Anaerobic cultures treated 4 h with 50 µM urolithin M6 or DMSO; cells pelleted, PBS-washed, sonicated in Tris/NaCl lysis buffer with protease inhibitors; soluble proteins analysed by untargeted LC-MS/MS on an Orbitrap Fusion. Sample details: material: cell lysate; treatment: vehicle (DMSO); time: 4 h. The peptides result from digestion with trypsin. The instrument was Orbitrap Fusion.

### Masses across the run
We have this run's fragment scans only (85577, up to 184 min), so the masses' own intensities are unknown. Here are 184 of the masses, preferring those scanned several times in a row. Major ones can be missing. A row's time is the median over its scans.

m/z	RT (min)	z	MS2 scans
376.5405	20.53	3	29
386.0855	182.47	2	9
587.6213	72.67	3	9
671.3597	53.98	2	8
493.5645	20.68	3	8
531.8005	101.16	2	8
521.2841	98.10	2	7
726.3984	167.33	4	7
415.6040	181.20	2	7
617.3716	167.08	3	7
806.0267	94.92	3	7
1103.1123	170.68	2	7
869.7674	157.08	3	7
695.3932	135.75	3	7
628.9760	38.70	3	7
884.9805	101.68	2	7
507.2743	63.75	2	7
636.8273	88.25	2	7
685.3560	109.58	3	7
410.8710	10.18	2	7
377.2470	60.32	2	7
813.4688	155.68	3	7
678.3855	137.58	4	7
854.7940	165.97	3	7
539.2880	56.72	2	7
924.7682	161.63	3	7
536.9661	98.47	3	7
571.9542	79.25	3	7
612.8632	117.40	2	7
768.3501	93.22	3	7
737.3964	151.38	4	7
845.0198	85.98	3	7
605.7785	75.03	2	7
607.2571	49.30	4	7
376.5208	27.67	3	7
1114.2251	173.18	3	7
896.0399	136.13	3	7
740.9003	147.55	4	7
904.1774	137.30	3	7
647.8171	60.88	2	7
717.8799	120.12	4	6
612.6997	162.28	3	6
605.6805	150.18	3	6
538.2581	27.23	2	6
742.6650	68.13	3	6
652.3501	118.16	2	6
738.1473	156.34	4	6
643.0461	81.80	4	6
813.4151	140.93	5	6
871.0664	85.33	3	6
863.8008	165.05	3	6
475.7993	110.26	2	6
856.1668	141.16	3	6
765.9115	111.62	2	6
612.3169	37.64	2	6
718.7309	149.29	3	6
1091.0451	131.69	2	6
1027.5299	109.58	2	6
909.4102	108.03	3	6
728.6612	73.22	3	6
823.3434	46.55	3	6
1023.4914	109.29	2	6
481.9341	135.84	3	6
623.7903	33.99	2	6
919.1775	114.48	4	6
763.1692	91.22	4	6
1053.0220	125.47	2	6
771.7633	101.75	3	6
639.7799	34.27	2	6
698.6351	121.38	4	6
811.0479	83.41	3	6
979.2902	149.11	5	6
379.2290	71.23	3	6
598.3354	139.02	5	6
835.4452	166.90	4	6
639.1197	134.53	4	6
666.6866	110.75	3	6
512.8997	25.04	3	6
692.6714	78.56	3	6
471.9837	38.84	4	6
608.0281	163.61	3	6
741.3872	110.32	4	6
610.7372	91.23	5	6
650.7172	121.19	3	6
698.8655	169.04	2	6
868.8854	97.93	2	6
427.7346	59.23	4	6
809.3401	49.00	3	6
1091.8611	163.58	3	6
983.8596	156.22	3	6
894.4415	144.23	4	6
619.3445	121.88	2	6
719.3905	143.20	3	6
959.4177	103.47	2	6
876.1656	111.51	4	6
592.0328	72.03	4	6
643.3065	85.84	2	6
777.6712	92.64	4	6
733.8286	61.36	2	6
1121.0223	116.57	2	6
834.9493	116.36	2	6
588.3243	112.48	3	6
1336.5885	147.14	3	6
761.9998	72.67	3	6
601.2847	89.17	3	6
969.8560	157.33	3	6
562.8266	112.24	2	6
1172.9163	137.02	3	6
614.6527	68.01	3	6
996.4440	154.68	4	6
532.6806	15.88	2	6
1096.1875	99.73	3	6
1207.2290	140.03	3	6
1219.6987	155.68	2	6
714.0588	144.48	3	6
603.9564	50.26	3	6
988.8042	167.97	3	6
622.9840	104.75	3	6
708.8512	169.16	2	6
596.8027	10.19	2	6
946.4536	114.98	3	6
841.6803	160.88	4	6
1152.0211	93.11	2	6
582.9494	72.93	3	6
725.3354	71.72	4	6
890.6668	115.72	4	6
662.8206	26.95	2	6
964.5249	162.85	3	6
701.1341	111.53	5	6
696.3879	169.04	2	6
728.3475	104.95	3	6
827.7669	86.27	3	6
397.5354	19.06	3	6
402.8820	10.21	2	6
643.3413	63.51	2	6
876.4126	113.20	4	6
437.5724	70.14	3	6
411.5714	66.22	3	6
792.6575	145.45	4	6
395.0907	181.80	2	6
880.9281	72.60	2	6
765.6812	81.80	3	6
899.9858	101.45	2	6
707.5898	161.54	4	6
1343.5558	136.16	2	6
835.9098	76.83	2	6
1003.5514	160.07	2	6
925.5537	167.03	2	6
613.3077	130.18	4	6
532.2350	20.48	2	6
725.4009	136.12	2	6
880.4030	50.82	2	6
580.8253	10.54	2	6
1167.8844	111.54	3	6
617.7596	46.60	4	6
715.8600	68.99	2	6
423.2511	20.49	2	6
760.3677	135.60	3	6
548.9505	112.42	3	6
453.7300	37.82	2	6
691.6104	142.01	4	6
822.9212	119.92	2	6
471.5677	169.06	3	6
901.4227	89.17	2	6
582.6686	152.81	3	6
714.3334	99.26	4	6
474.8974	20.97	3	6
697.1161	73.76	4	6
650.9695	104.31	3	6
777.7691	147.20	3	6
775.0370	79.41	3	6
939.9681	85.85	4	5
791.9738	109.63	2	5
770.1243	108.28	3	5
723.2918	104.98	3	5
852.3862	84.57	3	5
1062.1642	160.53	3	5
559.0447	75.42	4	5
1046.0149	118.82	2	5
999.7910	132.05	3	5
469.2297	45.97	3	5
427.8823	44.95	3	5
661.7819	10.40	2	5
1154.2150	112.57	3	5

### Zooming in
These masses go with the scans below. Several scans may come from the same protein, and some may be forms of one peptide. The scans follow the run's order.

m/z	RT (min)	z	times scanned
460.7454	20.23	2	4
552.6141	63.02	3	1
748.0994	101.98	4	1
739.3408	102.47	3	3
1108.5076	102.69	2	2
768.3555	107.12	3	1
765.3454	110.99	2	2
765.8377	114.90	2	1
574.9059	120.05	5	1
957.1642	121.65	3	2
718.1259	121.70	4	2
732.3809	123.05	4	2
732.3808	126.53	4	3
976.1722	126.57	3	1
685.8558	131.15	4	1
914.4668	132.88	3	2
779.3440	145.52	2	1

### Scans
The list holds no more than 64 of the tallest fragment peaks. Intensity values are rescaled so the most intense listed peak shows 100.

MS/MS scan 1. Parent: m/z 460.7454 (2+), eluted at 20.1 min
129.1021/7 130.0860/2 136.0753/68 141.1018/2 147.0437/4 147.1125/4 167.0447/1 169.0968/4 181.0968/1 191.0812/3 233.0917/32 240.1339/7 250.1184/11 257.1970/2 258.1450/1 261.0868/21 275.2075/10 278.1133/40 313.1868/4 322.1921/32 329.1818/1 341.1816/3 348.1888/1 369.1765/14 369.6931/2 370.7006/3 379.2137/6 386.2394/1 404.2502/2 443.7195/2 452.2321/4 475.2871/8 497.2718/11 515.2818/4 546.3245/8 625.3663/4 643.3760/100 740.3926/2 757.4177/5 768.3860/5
Peak annotations: y1 (147.1125), y2 (275.2075), y3 (404.2502), y4 (475.2871), y5 (546.3245), y6 (643.3760), y6^2+ (322.1921), y7 (757.4177), y7^2+ (379.2137), b2 (278.1133), y1-H2O (129.1021), y1-NH3 (130.0860), y2-H2O (257.1970), y3-H2O (386.2394), y6-H2O (625.3663), y6-H2O^2+ (313.1868), y7-NH3 (740.3926), y7-NH3^2+ (370.7006), b2-NH3 (261.0868), a2 (250.1184), precursor-NH3^2+ (452.2321), int. PA-CO (141.1018), int. PA (169.0968), int. PAA (240.1339), int. EK (258.1450), int. AEK (329.1818), int. PAAE (369.1765), int. PAAEK (497.2718), Y immonium (136.0753)
Call: YNPAAEKK (near certain)

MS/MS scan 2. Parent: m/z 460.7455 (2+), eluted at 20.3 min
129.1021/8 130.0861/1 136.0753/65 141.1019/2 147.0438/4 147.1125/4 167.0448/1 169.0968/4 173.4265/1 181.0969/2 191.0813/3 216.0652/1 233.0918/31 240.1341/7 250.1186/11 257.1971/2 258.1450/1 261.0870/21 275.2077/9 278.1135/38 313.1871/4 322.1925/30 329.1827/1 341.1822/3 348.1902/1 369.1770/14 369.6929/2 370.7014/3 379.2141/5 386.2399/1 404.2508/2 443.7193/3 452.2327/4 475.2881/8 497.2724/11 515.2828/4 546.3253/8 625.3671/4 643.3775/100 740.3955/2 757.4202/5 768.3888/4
The same precursor as scan 1 and at about the same time. Recurring here: scan 1's y2, y3, y4, y5, y6, y6^2+, y7 and y7^2+.
Peak annotations: y1 (147.1125), y2 (275.2077), y3 (404.2508), y4 (475.2881), y5 (546.3253), y6 (643.3775), y6^2+ (322.1925), y7 (757.4202), y7^2+ (379.2141), b2 (278.1135), y1-H2O (129.1021), y1-NH3 (130.0861), y2-H2O (257.1971), y3-H2O (386.2399), y6-H2O (625.3671), y6-H2O^2+ (313.1871), y7-NH3 (740.3955), y7-NH3^2+ (370.7014), b2-NH3 (261.0870), a2 (250.1186), precursor-NH3^2+ (452.2327), int. PA-CO (141.1019), int. PA (169.0968), int. PAA (240.1341), int. EK (258.1450), int. AEK (329.1827), int. PAAE (369.1770), int. PAAEK (497.2724), Y immonium (136.0753)
Call: YNPAAEKK (near certain)

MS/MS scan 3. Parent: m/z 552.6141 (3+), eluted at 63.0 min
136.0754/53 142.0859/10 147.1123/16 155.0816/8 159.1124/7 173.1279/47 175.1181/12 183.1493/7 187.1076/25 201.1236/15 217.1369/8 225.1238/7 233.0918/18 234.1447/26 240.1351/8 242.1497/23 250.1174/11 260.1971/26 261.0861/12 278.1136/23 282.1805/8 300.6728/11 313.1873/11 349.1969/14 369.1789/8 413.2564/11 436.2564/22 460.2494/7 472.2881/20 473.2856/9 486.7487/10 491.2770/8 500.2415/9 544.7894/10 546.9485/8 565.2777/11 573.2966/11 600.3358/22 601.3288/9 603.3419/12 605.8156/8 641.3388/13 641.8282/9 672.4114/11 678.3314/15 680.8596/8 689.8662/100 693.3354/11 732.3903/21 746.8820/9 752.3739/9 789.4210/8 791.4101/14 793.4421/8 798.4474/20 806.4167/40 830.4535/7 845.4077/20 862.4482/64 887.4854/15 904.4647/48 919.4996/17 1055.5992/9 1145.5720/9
Peak annotations: y1 (147.1123), y2 (234.1447), y10^2+ (605.8156), y11^2+ (641.3388), y12^2+ (689.8662), y13^2+ (746.8820), b2 (278.1136), y12-H2O^2+ (680.8596), b2-NH3 (261.0861), a2 (250.1174), precursor-NH3^3+ (546.9485), int. PAA (240.1351), int. PAAE (369.1789), Y immonium (136.0754)
Call: YNPAAEK[Carboxymethyl]KFSLDSK (long shot) or YNPAAEKK[Carboxymethyl]FSLDSK (long shot)
Same sequence; the site is what is uncertain.

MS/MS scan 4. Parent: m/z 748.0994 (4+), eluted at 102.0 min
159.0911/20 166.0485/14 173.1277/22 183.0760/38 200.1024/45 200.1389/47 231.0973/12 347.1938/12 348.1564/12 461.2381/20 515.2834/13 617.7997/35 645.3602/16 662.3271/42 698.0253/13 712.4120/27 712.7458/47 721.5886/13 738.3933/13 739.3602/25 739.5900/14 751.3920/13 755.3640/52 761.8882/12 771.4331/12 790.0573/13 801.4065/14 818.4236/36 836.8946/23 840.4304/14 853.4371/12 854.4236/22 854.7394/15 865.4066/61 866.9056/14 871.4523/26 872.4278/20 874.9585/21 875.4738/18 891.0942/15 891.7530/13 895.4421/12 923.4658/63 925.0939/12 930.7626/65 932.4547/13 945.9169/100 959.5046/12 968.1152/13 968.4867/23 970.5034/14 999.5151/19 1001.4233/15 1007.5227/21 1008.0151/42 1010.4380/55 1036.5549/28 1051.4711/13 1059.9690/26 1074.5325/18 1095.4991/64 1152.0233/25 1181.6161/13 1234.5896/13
Peak annotations: y3 (347.1938), y5 (515.2834), y11^2+ (662.3271), y12^2+ (755.3640), y13^2+ (836.8946), y14^2+ (865.4066), y15^2+ (945.9169), y16^2+ (1010.4380), y17^2+ (1059.9690), y18^2+ (1095.4991), y19^2+ (1152.0233), y23^3+ (930.7626), b2 (200.1024), b8 (871.4523), b9 (970.5034), y16-H2O^2+ (1001.4233), y17-NH3^2+ (1051.4711), b2-NH3 (183.0760), b8-H2O (853.4371), b8-NH3 (854.4236), int. TE (231.0973), W immonium (159.0911)
Call: AQTEEKLAVEC[+58.0055]GYWNNFRYNPAAEK (very likely)

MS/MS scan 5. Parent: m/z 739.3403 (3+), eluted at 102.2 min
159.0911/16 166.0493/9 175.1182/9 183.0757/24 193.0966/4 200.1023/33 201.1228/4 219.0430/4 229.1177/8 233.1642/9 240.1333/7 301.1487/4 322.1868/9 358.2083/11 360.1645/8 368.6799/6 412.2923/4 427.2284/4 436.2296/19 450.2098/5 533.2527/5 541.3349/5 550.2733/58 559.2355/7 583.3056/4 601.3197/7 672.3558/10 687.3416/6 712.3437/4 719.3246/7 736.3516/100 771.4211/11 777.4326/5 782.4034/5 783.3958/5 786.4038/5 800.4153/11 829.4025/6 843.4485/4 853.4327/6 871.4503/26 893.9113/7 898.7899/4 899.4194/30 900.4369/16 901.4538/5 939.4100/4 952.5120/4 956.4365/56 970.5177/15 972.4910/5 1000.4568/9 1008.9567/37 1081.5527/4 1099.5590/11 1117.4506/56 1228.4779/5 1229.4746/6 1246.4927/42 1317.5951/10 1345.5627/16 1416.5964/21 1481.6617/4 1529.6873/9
Compared with scan 4, this peptide measures about 773.37 Da lighter. The peaks in common include that scan's b2, b8 and b9. Shifted by that mass, divided by the ion's charge: scan 4's y12^2+ to 368.6799 (y5^2+ here), y13^2+ to 450.2098 (y6^2+ here).
Peak annotations: y1 (175.1182), y2 (322.1868), y3 (436.2296), y4 (550.2733), y5 (736.3516), y5^2+ (368.6799), y6 (899.4194), y6^2+ (450.2098), y7 (956.4365), y8 (1117.4506), y9 (1246.4927), y10 (1345.5627), y11 (1416.5964), y12 (1529.6873), y14^2+ (893.9113), y16^2+ (1008.9567), b2 (200.1023), b3 (301.1487), b5 (559.2355), b7 (800.4153), b8 (871.4503), b9 (970.5177), b10 (1099.5590), b12 (1317.5951), y5-NH3 (719.3246), y5-NH3^2+ (360.1645), y7-NH3 (939.4100), y9-H2O (1228.4779), y9-NH3 (1229.4746), b2-NH3 (183.0757), b7-H2O (782.4034), b8-H2O (853.4327), b8-H2O^2+ (427.2284), b9-H2O (952.5120), b10-H2O (1081.5527), int. VE-CO (201.1228), int. C[+58.0055]G (219.0430), int. VE (229.1177), int. KLAV (412.2923), W immonium (159.0911)
Call: AQTEEKLAVEC[+58.0055]GYWNNFR (very likely)

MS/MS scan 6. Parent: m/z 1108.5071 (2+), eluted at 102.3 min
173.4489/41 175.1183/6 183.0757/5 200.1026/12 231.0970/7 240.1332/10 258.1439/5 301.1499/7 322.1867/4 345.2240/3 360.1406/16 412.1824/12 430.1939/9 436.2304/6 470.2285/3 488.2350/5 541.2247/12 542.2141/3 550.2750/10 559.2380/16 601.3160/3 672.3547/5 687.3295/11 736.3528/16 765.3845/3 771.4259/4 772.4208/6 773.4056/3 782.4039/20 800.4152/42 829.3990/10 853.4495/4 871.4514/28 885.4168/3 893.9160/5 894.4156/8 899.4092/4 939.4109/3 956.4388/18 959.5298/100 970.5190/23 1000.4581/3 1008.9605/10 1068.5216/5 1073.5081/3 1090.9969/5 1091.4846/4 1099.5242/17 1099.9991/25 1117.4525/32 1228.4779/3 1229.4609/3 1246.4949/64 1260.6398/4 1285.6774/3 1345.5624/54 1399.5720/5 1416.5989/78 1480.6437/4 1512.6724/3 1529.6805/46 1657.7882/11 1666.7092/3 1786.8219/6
Same neutral mass as scan 5, in a different charge state and at about the same time. Recurring here: scan 5's y7, y8, y9, y10, y11, y12, y14^2+ and y16^2+.
Peak annotations: y1 (175.1183), y2 (322.1867), y3 (436.2304), y4 (550.2750), y5 (736.3528), y6 (899.4092), y7 (956.4388), y8 (1117.4525), y9 (1246.4949), y10 (1345.5624), y11 (1416.5989), y12 (1529.6805), y13 (1657.7882), y13^2+ (829.3990), y14 (1786.8219), y14^2+ (893.9160), y16^2+ (1008.9605), b2 (200.1026), b3 (301.1499), b4 (430.1939), b5 (559.2380), b6 (687.3295), b7 (800.4152), b8 (871.4514), b9 (970.5190), y7-NH3 (939.4109), y9-H2O (1228.4779), y9-NH3 (1229.4609), y11-NH3 (1399.5720), y12-NH3 (1512.6724), b2-NH3 (183.0757), b4-H2O (412.1824), b5-H2O (541.2247), b5-NH3 (542.2141), b7-H2O (782.4039), b8-H2O (853.4495), a7 (772.4208), precursor-NH3^2+ (1099.9991), int. TE (231.0970), int. EK-H2O (240.1332), int. EK (258.1439), int. TEE (360.1406), int. TEEK (488.2350), y14^2+ iso1 (894.4156)
Call: AQTEEKLAVEC[+58.0055]GYWNNFR (very likely)

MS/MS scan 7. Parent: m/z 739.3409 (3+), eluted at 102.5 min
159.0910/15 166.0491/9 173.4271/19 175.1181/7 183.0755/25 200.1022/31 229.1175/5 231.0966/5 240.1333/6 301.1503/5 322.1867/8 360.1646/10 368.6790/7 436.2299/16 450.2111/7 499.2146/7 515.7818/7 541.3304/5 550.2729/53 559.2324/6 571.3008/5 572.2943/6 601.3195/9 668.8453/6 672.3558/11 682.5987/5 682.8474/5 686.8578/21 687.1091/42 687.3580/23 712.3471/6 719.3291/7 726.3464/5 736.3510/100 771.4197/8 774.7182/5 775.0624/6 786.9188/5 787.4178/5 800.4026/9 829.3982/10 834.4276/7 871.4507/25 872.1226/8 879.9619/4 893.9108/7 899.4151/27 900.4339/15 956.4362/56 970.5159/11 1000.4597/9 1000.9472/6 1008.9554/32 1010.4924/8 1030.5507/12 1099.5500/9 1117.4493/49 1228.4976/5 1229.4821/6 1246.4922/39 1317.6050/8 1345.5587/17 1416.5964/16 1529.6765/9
Same neutral mass as scan 6, at another charge and at about the same time. Recurring here: scan 6's y8, y9, y10, y11, y12, y13^2+, y14^2+ and y16^2+.
Peak annotations: y1 (175.1181), y2 (322.1867), y3 (436.2299), y4 (550.2729), y5 (736.3510), y5^2+ (368.6790), y6 (899.4151), y6^2+ (450.2111), y7 (956.4362), y8 (1117.4493), y9 (1246.4922), y10 (1345.5587), y11 (1416.5964), y12 (1529.6765), y13^2+ (829.3982), y14^2+ (893.9108), y16^2+ (1008.9554), b2 (200.1022), b3 (301.1503), b5 (559.2324), b8 (871.4507), b9 (970.5159), b10 (1099.5500), b12 (1317.6050), y5-NH3 (719.3291), y5-NH3^2+ (360.1646), b2-NH3 (183.0755), int. VE (229.1175), int. TE (231.0966), W immonium (159.0910)
Call: AQTEEKLAVEC[+58.0055]GYWNNFR (very likely)

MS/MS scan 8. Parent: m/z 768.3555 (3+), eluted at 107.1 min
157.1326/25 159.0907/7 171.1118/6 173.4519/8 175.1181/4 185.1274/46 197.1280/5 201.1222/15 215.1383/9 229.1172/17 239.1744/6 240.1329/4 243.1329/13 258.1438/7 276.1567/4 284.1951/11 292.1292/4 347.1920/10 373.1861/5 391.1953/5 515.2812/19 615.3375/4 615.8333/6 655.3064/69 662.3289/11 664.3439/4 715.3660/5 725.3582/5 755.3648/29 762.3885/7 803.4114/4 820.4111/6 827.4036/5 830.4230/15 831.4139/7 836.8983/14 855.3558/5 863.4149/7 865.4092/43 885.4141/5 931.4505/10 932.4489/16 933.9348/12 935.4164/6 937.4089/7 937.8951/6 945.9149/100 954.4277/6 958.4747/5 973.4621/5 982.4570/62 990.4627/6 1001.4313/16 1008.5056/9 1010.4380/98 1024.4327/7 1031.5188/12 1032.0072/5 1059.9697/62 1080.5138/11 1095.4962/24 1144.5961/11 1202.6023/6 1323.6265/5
Against scan 4, the neutral mass is about 686.32 Da lighter. The peaks in common include that scan's y11^2+, y12^2+, y13^2+, y14^2+, y15^2+, y16^2+, y17^2+ and y18^2+. Shifted by that mass: that scan's b8 to 185.1274 (b2 here).
Peak annotations: y2 (276.1567), y3 (347.1920), y5 (515.2812), y5^2+ (258.1438), y11 (1323.6265), y11^2+ (662.3289), y12^2+ (755.3648), y13^2+ (836.8983), y14^2+ (865.4092), y15^2+ (945.9149), y16^2+ (1010.4380), y17^2+ (1059.9697), y18^2+ (1095.4962), b2 (185.1274), b3 (284.1951), y8-NH3 (931.4505), y15-NH3^2+ (937.4089), y16-H2O^2+ (1001.4313), a2 (157.1326), int. AV (171.1118), int. VE-CO (201.1222), int. VE (229.1172), int. PAA (240.1329), W immonium (159.0907)
Call: LAVEC[+58.0055]GYWNNFRYNPAAEK (very likely)

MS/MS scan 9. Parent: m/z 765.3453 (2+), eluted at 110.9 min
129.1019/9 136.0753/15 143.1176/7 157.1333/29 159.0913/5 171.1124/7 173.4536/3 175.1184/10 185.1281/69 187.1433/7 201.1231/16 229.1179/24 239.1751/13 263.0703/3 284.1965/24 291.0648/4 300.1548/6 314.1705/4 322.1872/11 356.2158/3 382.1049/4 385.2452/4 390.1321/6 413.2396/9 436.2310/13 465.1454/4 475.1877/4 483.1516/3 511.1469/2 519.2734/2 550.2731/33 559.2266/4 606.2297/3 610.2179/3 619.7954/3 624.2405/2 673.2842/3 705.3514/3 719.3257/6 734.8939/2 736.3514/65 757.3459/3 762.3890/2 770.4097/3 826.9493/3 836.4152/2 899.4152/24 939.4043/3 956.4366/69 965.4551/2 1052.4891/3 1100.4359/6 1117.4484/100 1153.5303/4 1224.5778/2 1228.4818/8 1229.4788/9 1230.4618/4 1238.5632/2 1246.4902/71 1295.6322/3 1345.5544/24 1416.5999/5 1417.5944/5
Relative to scan 5, this peptide measures about 686.32 Da lighter. Recurring here: scan 5's y4, y5, y6, y7, y8, y9, y10 and y11. Shifted by that mass: that scan's b8 to 185.1281 (b2 here), b9 to 284.1965 (b3 here), b10 to 413.2396 (b4 here).
Peak annotations: y1 (175.1184), y2 (322.1872), y3 (436.2310), y4 (550.2731), y5 (736.3514), y6 (899.4152), y7 (956.4366), y8 (1117.4484), y8^2+ (559.2266), y9 (1246.4902), y10 (1345.5544), y10^2+ (673.2842), y11 (1416.5999), b2 (185.1281), b3 (284.1965), b4 (413.2396), y5-NH3 (719.3257), y7-NH3 (939.4043), y9-H2O (1228.4818), a2 (157.1333), a4 (385.2452), int. AV-CO (143.1176), int. AV (171.1124), int. VE-CO (201.1231), int. VE (229.1179), int. EC[+58.0055]-CO (263.0703), int. EC[+58.0055] (291.0648), int. AVE (300.1548), int. C[+58.0055]GY (382.1049), int. VEC[+58.0055] (390.1321), int. EC[+58.0055]GY (511.1469), Y immonium (136.0753), W immonium (159.0913), y9-H2O iso1 (1229.4788), y11 iso1 (1417.5944)
Call: LAVEC[+58.0055]GYWNNFR (very likely)

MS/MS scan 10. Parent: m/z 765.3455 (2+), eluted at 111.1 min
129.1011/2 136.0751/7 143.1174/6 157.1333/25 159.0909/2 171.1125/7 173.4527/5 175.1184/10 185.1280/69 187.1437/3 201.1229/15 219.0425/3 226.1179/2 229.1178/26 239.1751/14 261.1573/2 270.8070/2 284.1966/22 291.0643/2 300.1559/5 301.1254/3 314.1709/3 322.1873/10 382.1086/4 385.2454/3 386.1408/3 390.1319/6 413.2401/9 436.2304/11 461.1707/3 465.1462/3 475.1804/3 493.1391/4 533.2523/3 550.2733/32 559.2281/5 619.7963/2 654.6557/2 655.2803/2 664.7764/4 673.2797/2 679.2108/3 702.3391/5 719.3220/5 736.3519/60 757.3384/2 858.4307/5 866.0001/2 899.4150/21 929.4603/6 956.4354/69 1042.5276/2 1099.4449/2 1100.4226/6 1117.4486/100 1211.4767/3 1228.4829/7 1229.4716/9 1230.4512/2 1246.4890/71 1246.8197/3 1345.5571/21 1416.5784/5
Same precursor as scan 9 and at about the same time. Shared peaks include that scan's y5, y6, y7, y8, y8^2+, y9, y10 and y10^2+.
Peak annotations: y1 (175.1184), y2 (322.1873), y3 (436.2304), y4 (550.2733), y5 (736.3519), y6 (899.4150), y7 (956.4354), y8 (1117.4486), y8^2+ (559.2281), y9 (1246.4890), y10 (1345.5571), y10^2+ (673.2797), b2 (185.1280), b3 (284.1966), b4 (413.2401), y4-NH3 (533.2523), y5-NH3 (719.3220), y8-NH3 (1100.4226), y9-H2O (1228.4829), y9-NH3 (1229.4716), y10-NH3^2+ (664.7764), a2 (157.1333), a4 (385.2454), int. AV-CO (143.1174), int. AV (171.1125), int. VE-CO (201.1229), int. C[+58.0055]G (219.0425), int. VE (229.1178), int. EC[+58.0055] (291.0643), int. AVE (300.1559), int. C[+58.0055]GY (382.1086), int. VEC[+58.0055] (390.1319), int. AVEC[+58.0055] (461.1707), Y immonium (136.0751), W immonium (159.0909)
Call: LAVEC[+58.0055]GYWNNFR (very likely)

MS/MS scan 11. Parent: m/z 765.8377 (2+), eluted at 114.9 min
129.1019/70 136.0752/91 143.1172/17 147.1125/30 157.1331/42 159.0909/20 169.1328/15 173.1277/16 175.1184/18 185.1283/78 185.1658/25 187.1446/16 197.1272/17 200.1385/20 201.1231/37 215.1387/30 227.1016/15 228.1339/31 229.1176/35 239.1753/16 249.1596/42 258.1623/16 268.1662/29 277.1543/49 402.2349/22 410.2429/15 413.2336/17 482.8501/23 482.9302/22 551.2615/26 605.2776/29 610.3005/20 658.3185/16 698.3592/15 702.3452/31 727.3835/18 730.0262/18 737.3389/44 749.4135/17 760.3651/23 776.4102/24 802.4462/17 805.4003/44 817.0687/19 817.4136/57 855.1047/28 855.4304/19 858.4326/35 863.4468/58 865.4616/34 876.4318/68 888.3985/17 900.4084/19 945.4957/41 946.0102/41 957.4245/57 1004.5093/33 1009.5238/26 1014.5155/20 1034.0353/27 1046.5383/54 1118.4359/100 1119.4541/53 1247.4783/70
Compared with scan 10, the neutral mass is about 0.98 Da heavier. The peaks in common include that scan's b2, b4 and y1. Moved by the same mass: that scan's y4 to 551.2615, y5 to 737.3389, y6 to 900.4084, y7 to 957.4245, y8 to 1118.4359.
Peak annotations: y1 (175.1184), y4 (551.2615), y5 (737.3389), y6 (900.4084), y7 (957.4245), y8 (1118.4359), y9 (1247.4783), b2 (185.1283), b4 (413.2336), a2 (157.1331), Y immonium (136.0752), W immonium (159.0909)
Call: LAVEC[+58.0055]GYWN[+0.9840]NFR (toss-up) or LAVEC[+58.0055]GYWNN[+0.9840]FR (long shot)
Same sequence; the site is what is uncertain.

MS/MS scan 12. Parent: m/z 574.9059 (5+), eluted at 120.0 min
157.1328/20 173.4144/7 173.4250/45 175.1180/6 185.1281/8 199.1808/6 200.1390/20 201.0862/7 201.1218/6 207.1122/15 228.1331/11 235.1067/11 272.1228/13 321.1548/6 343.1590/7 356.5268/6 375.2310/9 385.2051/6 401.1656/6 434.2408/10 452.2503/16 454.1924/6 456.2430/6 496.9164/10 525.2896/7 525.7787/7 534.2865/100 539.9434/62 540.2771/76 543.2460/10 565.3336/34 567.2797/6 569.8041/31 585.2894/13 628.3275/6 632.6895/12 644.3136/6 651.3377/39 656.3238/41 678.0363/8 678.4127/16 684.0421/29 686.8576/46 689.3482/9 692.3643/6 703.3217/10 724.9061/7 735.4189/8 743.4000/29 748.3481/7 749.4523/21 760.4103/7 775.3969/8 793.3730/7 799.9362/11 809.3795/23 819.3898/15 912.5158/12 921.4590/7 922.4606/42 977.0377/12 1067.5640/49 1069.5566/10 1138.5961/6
Peak annotations: y9 (1067.5640), y9^2+ (534.2865), y9^3+ (356.5268), y10 (1138.5961), y10^2+ (569.8041), y11^2+ (651.3377), y12^2+ (686.8576), y13^2+ (743.4000), y14^2+ (799.9362), y17^3+ (632.6895), y18^2+ (977.0377), y19^3+ (684.0421), b2 (185.1281), b4 (385.2051), b5 (456.2430), b6 (585.2894), b7 (656.3238), b8 (819.3898), y9-NH3^2+ (525.7787), b6-H2O (567.2797), a2 (157.1328), a7 (628.3275), int. IN-CO (200.1390), int. AE (201.0862), int. SL (201.1218), int. AY-CO (207.1122), int. IN (228.1331), int. AY (235.1067), int. AEA (272.1228), int. AEAE (401.1656), int. PGPSL (452.2503), int. PGPSLI (565.3336)
Call: AIAEAEAYPGPSLIIAYAPC[+58.0055]INHGIKK at M+2 (very likely)

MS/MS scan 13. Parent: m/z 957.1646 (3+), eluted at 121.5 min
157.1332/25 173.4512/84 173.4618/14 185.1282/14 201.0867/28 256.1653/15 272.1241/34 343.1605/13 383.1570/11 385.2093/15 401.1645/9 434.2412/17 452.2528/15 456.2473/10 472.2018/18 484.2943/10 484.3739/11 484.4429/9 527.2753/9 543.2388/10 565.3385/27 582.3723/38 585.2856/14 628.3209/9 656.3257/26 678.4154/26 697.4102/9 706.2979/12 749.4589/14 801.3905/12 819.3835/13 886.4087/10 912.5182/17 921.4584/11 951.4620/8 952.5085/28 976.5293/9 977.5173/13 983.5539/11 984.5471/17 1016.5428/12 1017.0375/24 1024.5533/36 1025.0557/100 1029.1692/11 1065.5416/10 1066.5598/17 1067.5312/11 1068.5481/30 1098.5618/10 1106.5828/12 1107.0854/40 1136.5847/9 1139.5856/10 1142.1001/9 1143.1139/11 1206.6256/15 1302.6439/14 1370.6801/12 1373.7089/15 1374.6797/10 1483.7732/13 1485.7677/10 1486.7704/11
Peak annotations: y5 (582.3723), y6 (697.4102), y9 (1068.5481), y10 (1139.5856), y11 (1302.6439), y12 (1373.7089), y13 (1486.7704), y18^2+ (977.5173), y21^2+ (1143.1139), b2 (185.1282), b3 (256.1653), b4 (385.2093), b5 (456.2473), b6 (585.2856), b7 (656.3257), b8 (819.3835), y5-NH3 (565.3385), y19-H2O^2+ (1017.0375), y20-H2O^2+ (1098.5618), b8-H2O (801.3905), a2 (157.1332), int. AEA (272.1241), int. AEAE (401.1645), int. PGPSL (452.2528)
Call: AIAEAEAYPGPSLIIAYAPC[+58.0055]IN[+0.9840]HGIKK (very likely)

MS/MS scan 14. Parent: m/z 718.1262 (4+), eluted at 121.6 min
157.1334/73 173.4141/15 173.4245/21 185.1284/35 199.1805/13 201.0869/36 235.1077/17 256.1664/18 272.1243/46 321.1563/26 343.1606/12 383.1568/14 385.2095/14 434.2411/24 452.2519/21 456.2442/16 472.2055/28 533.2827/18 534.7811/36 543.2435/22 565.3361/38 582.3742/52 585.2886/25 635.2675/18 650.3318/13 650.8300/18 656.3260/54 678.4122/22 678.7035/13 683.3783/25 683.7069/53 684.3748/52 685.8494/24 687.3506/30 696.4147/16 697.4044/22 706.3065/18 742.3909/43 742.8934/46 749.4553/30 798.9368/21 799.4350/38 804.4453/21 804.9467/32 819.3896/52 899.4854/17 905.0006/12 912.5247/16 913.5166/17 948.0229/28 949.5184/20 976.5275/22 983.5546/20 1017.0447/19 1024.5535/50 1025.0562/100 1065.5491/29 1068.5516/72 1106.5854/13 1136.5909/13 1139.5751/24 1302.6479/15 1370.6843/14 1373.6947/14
The same neutral mass as scan 13, in a different charge state and at about the same time. The peaks in common include scan 13's b6, b7, b8, y5, y6, y9, y11 and y12.
Peak annotations: y5 (582.3742), y6 (697.4044), y9 (1068.5516), y9^2+ (534.7811), y11 (1302.6479), y12 (1373.6947), y12^2+ (687.3506), y19^3+ (684.3748), b2 (185.1284), b3 (256.1664), b4 (385.2095), b5 (456.2442), b6 (585.2886), b7 (656.3260), b8 (819.3896), y19-H2O^2+ (1017.0447), a2 (157.1334), int. AEA (272.1243), int. PGPSL (452.2519), int. PGPSLI (565.3361)
Call: AIAEAEAYPGPSLIIAYAPC[+58.0055]IN[+0.9840]HGIKK (very likely)

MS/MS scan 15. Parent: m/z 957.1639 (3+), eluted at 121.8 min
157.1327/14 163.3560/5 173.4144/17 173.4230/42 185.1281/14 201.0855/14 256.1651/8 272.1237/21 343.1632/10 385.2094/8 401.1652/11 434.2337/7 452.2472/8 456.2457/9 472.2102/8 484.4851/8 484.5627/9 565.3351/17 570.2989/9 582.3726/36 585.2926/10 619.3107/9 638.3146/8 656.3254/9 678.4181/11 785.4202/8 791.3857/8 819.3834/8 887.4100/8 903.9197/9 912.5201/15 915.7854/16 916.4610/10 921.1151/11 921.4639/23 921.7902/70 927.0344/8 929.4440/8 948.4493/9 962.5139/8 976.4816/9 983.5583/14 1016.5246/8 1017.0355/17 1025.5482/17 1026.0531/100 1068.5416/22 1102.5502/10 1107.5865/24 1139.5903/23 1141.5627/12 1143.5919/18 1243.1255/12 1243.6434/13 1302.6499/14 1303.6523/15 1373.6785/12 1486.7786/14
Same precursor as scan 13 and at about the same time. The peaks in common include scan 13's b7, b8, y5, y9, y10, y11, y12 and y13.
Peak annotations: y5 (582.3726), y9 (1068.5416), y10 (1139.5903), y10^2+ (570.2989), y11 (1302.6499), y12 (1373.6785), y13 (1486.7786), y19^2+ (1026.0531), y20^2+ (1107.5865), y23^2+ (1243.1255), b2 (185.1281), b3 (256.1651), b4 (385.2094), b5 (456.2457), b6 (585.2926), b7 (656.3254), b8 (819.3834), y19-H2O^2+ (1017.0355), b7-H2O (638.3146), a2 (157.1327), int. AE (201.0855), int. AEA (272.1237), int. AEAE (401.1652), int. PGPSL (452.2472), int. PGPSLI (565.3351), y11 iso1 (1303.6523)
Call: AIAEAEAYPGPSLIIAYAPC[+58.0055]IN[+0.9840]HGIKK (very likely)

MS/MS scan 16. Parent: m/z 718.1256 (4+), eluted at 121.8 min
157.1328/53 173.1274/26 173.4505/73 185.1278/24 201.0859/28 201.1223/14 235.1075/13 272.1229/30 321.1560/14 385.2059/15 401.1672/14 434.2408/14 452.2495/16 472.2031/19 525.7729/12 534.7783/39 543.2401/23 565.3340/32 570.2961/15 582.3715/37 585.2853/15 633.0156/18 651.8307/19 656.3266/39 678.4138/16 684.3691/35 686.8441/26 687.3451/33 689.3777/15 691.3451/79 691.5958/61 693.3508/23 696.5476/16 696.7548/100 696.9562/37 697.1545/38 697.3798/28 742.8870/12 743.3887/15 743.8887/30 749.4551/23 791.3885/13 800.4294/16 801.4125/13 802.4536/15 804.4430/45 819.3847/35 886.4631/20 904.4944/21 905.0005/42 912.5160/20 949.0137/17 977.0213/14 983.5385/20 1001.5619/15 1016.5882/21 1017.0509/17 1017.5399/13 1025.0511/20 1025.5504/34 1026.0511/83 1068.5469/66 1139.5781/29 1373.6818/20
The same neutral mass as scan 13, in a different charge state and at about the same time. The peaks in common include scan 13's b4, b6, b7, b8, y5, y9, y10 and y12.
Peak annotations: y5 (582.3715), y9 (1068.5469), y9^2+ (534.7783), y10 (1139.5781), y10^2+ (570.2961), y11^2+ (651.8307), y12 (1373.6818), y12^2+ (687.3451), y13^2+ (743.8887), y14^2+ (800.4294), y17^2+ (949.0137), y17^3+ (633.0156), y19^2+ (1026.0511), y19^3+ (684.3691), b2 (185.1278), b4 (385.2059), b6 (585.2853), b7 (656.3266), b8 (819.3847), y19-H2O^2+ (1017.0509), y19-NH3^2+ (1017.5399), a2 (157.1328), a8 (791.3885), int. AEA (272.1229), int. AEAE (401.1672), int. PGPSL (452.2495), int. PGPSLI (565.3340)
Call: AIAEAEAYPGPSLIIAYAPC[+58.0055]IN[+0.9840]HGIKK (very likely)

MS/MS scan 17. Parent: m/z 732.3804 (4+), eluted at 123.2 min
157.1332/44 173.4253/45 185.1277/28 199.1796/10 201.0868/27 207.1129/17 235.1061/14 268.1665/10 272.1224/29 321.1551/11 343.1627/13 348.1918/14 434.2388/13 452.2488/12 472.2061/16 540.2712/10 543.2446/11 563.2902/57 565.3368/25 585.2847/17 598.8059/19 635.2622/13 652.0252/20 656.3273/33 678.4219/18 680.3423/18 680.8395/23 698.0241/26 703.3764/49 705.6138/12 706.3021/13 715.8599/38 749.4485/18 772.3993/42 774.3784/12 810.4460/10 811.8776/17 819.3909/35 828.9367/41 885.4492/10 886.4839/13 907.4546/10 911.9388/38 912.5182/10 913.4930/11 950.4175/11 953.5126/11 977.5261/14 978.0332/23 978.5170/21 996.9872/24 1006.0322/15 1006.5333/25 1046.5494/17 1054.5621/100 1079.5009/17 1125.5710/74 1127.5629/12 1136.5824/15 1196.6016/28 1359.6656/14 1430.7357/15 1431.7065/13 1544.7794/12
Peak annotations: y9 (1125.5710), y9^2+ (563.2902), y10 (1196.6016), y10^2+ (598.8059), y11 (1359.6656), y11^2+ (680.3423), y12 (1430.7357), y12^2+ (715.8599), y13^2+ (772.3993), y14^2+ (828.9367), y17^2+ (977.5261), y17^3+ (652.0252), y18^2+ (1006.0322), y19^2+ (1054.5621), y19^3+ (703.3764), b2 (185.1277), b6 (585.2847), b7 (656.3273), b8 (819.3909), y20-NH3^2+ (1127.5629), a2 (157.1332), int. AE (201.0868), int. AY-CO (207.1129), int. AY (235.1061), int. AEA (272.1224), int. IAY (348.1918), int. PGPSL (452.2488), int. PGPSLI (565.3368), y11^2+ iso1 (680.8395), y17^2+ iso1 (978.0332), y18^2+ iso1 (1006.5333)
Call: AIAEAEAYPGPSLIIAYAPC[+58.0055]INHGIK[+58.0055]K (long shot) or AIAEAEAYPGPSLIIAYAPC[+58.0055]INHGIKK[+58.0055] (long shot)
Same sequence; the site is what is uncertain.

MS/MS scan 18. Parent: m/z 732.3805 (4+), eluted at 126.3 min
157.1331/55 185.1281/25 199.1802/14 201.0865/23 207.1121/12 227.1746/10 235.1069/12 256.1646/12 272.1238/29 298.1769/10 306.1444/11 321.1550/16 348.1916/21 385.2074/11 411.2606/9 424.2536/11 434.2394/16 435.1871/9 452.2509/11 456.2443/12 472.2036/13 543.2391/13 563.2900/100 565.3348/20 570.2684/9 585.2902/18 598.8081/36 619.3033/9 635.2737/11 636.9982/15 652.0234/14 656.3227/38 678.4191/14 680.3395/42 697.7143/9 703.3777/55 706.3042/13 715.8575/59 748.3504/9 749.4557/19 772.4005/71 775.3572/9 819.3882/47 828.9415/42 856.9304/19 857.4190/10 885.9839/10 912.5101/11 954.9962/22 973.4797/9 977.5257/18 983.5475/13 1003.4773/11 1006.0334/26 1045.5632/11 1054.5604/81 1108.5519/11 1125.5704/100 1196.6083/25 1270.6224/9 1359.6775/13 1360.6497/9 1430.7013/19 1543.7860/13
Peak annotations: y9 (1125.5704), y9^2+ (563.2900), y10 (1196.6083), y10^2+ (598.8081), y11 (1359.6775), y11^2+ (680.3395), y12 (1430.7013), y12^2+ (715.8575), y13 (1543.7860), y13^2+ (772.4005), y14^2+ (828.9415), y17^2+ (977.5257), y17^3+ (652.0234), y18^2+ (1006.0334), y19^2+ (1054.5604), y19^3+ (703.3777), b2 (185.1281), b3 (256.1646), b4 (385.2074), b5 (456.2443), b6 (585.2902), b7 (656.3227), b8 (819.3882), b13 (1270.6224), y9-NH3 (1108.5519), y19-H2O^2+ (1045.5632), a2 (157.1331), int. LI-CO (199.1802), int. AE (201.0865), int. AY-CO (207.1121), int. LI (227.1746), int. AY (235.1069), int. AEA (272.1238), int. PSL (298.1769), int. AYA (306.1444), int. IAY (348.1916), int. PSLI (411.2606), int. AEAY (435.1871), int. PGPSL (452.2509), int. PGPSLI (565.3348)
Call: AIAEAEAYPGPSLIIAYAPC[+58.0055]INHGIK[+58.0055]K (long shot) or AIAEAEAYPGPSLIIAYAPC[+58.0055]INHGIKK[+58.0055] (long shot)
Same sequence; the site is what is uncertain.

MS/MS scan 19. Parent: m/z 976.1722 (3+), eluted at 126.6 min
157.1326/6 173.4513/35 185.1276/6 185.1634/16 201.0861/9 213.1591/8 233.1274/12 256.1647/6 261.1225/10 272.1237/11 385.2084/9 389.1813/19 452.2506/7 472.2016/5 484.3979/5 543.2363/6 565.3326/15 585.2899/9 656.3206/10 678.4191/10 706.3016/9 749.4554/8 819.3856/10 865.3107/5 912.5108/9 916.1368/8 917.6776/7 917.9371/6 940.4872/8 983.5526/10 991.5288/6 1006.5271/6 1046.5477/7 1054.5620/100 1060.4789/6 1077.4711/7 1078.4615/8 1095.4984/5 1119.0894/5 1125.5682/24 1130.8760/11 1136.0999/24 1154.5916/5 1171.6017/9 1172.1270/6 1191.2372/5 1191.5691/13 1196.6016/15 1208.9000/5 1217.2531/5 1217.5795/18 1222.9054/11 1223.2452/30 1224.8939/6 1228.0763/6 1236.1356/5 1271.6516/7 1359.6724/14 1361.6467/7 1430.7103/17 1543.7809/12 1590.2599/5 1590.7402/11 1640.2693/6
Peak annotations: y9 (1125.5682), y10 (1196.6016), y11 (1359.6724), y12 (1430.7103), y13 (1543.7809), y19^2+ (1054.5620), y20^2+ (1136.0999), y21^2+ (1171.6017), y22^2+ (1236.1356), y23^2+ (1271.6516), b2 (185.1276), b3 (256.1647), b4 (385.2084), b6 (585.2899), b7 (656.3206), b8 (819.3856), a2 (157.1326), int. AEA (272.1237), int. AYPG (389.1813), int. PGPSL (452.2506), int. PGPSLI (565.3326)
Call: AIAEAEAYPGPSLIIAYAPC[+58.0055]INHGIK[+58.0055]K (long shot)

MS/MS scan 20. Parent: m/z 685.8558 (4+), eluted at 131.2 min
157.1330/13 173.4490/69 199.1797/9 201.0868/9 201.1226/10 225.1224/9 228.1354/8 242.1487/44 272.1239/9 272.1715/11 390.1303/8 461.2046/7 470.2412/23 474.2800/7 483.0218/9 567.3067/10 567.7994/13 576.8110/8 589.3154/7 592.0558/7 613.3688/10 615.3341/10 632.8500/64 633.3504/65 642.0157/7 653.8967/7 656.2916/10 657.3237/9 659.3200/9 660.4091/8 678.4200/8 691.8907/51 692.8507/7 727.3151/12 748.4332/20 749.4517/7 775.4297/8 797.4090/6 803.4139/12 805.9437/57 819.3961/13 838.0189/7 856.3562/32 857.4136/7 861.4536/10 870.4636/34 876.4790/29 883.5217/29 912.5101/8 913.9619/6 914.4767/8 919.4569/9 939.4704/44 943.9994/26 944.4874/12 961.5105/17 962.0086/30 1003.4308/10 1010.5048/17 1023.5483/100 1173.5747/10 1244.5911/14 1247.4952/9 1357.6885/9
Relative to scan 15, the neutral mass is about 129.08 Da lighter. Shared peaks include that scan's b8. Shifted by that mass: that scan's y9 to 939.4704 (y8 here), y10 to 1010.5048 (y9 here), y11 to 1173.5747 (y10 here), y12 to 1244.5911 (y11 here), y13 to 1357.6885 (y12 here).
Peak annotations: y8 (939.4704), y8^2+ (470.2412), y9 (1010.5048), y10 (1173.5747), y11 (1244.5911), y12 (1357.6885), y18^2+ (961.5105), b8 (819.3961), a2 (157.1330), y18^2+ iso1 (962.0086)
Call: AIAEAEAYPGPSLIIAYAPC[+58.0055]INHGIK (toss-up)
Another precursor seems to contribute: AHQFGDAEFEDISDRVAQLALQGPK [z=4] - y6 (613.3688), b7 (727.3151), b8 (856.3562), b9 (1003.4308), b11 (1247.4952)

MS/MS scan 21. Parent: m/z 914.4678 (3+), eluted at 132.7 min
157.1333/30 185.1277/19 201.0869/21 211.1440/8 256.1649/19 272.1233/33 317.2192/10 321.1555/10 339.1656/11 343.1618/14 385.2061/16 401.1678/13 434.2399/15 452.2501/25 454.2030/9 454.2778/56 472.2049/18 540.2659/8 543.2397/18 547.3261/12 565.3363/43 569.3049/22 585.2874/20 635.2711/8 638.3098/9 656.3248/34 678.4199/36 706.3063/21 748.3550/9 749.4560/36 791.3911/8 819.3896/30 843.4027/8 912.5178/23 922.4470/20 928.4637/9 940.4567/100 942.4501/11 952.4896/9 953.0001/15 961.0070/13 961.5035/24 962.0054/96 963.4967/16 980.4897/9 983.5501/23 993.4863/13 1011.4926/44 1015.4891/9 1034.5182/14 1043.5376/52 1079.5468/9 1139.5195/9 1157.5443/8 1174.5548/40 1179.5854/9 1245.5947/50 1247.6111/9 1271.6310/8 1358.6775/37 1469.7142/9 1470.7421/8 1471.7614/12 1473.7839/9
Against scan 15, the neutral mass is about 128.09 Da lighter. The peaks in common include scan 15's b2, b3, b4, b6, b7 and b8. Shifted by that mass: scan 15's y5 to 454.2778 (y4 here), y9 to 940.4567 (y8 here), y10 to 1011.4926 (y9 here), y11 to 1174.5548 (y10 here), y12 to 1245.5947 (y11 here).
Peak annotations: y3 (317.2192), y4 (454.2778), y5 (569.3049), y7 (843.4027), y8 (940.4567), y9 (1011.4926), y10 (1174.5548), y11 (1245.5947), y12 (1358.6775), y13 (1471.7614), y18^2+ (962.0054), y19^2+ (1043.5376), b2 (185.1277), b3 (256.1649), b4 (385.2061), b6 (585.2874), b7 (656.3248), b8 (819.3896), b12 (1157.5443), y18-H2O^2+ (953.0001), b7-H2O (638.3098), a2 (157.1333), a8 (791.3911), int. AE (201.0869), int. AEA (272.1233), int. PGPS (339.1656), int. AEAE (401.1678), int. PGPSL (452.2501), int. PGPSLI (565.3363)
Call: AIAEAEAYPGPSLIIAYAPC[+58.0055]IN[+0.9840]HGIK (very likely)

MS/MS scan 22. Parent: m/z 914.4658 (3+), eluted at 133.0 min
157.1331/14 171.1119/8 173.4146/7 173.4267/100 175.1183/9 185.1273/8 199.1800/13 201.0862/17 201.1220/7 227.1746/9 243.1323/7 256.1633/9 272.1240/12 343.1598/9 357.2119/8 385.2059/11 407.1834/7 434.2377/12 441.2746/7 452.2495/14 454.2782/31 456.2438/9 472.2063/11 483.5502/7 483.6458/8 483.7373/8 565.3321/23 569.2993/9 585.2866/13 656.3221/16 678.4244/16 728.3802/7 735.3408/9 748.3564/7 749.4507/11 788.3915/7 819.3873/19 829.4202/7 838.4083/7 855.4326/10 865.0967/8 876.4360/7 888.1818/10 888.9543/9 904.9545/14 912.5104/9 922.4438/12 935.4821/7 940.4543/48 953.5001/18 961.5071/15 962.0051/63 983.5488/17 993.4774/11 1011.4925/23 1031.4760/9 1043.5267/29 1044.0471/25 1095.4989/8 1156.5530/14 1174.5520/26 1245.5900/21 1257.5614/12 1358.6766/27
The same precursor as scan 21 and at about the same time. Shared peaks include that scan's y5, y8, y9, y10, y11, y12, y18^2+ and y19^2+.
Peak annotations: y4 (454.2782), y5 (569.2993), y8 (940.4543), y9 (1011.4925), y10 (1174.5520), y11 (1245.5900), y12 (1358.6766), y18^2+ (962.0051), y19^2+ (1043.5267), b2 (185.1273), b3 (256.1633), b4 (385.2059), b5 (456.2438), b6 (585.2866), b7 (656.3221), b8 (819.3873), y17-NH3^2+ (904.9545), y18-NH3^2+ (953.5001), a2 (157.1331), a4 (357.2119), int. GI (171.1119), int. LI-CO (199.1800), int. AE (201.0862), int. SL (201.1220), int. LI (227.1746), int. AEA (272.1240), int. PGPSL (452.2495), int. PGPSLI (565.3321)
Call: AIAEAEAYPGPSLIIAYAPC[+58.0055]IN[+0.9840]HGIK (very likely)

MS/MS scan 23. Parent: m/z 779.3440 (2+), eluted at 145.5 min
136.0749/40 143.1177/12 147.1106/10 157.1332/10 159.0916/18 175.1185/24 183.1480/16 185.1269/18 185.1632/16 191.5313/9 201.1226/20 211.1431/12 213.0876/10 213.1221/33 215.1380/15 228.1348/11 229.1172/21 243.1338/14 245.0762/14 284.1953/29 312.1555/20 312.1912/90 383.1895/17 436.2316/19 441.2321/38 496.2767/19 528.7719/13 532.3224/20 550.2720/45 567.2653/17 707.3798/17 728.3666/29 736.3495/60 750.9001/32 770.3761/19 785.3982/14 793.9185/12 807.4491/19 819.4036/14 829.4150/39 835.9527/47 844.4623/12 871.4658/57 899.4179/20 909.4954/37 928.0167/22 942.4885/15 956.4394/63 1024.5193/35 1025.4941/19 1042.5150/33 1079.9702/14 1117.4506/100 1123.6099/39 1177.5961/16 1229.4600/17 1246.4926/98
Peak annotations: y1 (175.1185), y3 (436.2316), y4 (550.2720), y5 (736.3495), y6 (899.4179), y7 (956.4394), y8 (1117.4506), y9 (1246.4926), b2 (213.1221), b3 (312.1912), b4 (441.2321), y9-NH3 (1229.4600), a2 (185.1269), a3 (284.1953), int. VE-CO (201.1226), int. VE (229.1172), Y immonium (136.0749), W immonium (159.0916)
Call: [+27.9949]-LAVEC[+58.0055]GYWNNFR (toss-up)

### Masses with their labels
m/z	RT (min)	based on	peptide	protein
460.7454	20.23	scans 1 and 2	YNPAAEKK	nifJ
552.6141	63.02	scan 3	YNPAAEK[Carboxymethyl]KFSLDSK (only a guess)	nifJ, if the peptide is right
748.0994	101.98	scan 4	AQTEEKLAVEC[+58.0055]GYWNNFRYNPAAEK	nifJ
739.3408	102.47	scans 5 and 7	AQTEEKLAVEC[+58.0055]GYWNNFR	nifJ
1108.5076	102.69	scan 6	AQTEEKLAVEC[+58.0055]GYWNNFR	nifJ
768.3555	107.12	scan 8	LAVEC[+58.0055]GYWNNFRYNPAAEK	nifJ
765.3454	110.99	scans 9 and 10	LAVEC[+58.0055]GYWNNFR	nifJ
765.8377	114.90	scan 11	LAVEC[+58.0055]GYWN[+0.9840]NFR (site uncertain)	nifJ
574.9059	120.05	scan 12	AIAEAEAYPGPSLIIAYAPC[+58.0055]INHGIKK at M+2	nifJ
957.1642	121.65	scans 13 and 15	AIAEAEAYPGPSLIIAYAPC[+58.0055]IN[+0.9840]HGIKK	nifJ
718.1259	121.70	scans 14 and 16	AIAEAEAYPGPSLIIAYAPC[+58.0055]IN[+0.9840]HGIKK	nifJ
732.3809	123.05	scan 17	AIAEAEAYPGPSLIIAYAPC[+58.0055]INHGIK[+58.0055]K (only a guess)	nifJ, if the peptide is right
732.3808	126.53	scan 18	AIAEAEAYPGPSLIIAYAPC[+58.0055]INHGIK[+58.0055]K (only a guess)	nifJ, if the peptide is right
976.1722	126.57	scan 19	AIAEAEAYPGPSLIIAYAPC[+58.0055]INHGIK[+58.0055]K (only a guess)	nifJ, if the peptide is right
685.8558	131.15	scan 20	AIAEAEAYPGPSLIIAYAPC[+58.0055]INHGIK (uncertain)	nifJ, if the peptide is right
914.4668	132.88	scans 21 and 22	AIAEAEAYPGPSLIIAYAPC[+58.0055]IN[+0.9840]HGIK	nifJ
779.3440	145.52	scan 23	[+27.9949]-LAVEC[+58.0055]GYWNNFR (only a guess)	nifJ, if the peptide is right

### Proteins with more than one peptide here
- Scans 1, 2, 4, 5, 6, 7, 8, 9, 10, 11, 12, 13, 14, 15, 16, 21 and 22: 7 peptides of Pyruvate:ferredoxin oxidoreductase (nifJ, A0A3E2VL12, Enterocloster citroniae). These scans cover residues 1060-1086 and 1091-1116 of its 1178 residues. Scans 3, 17, 18, 19, 20 and 23 may belong here too.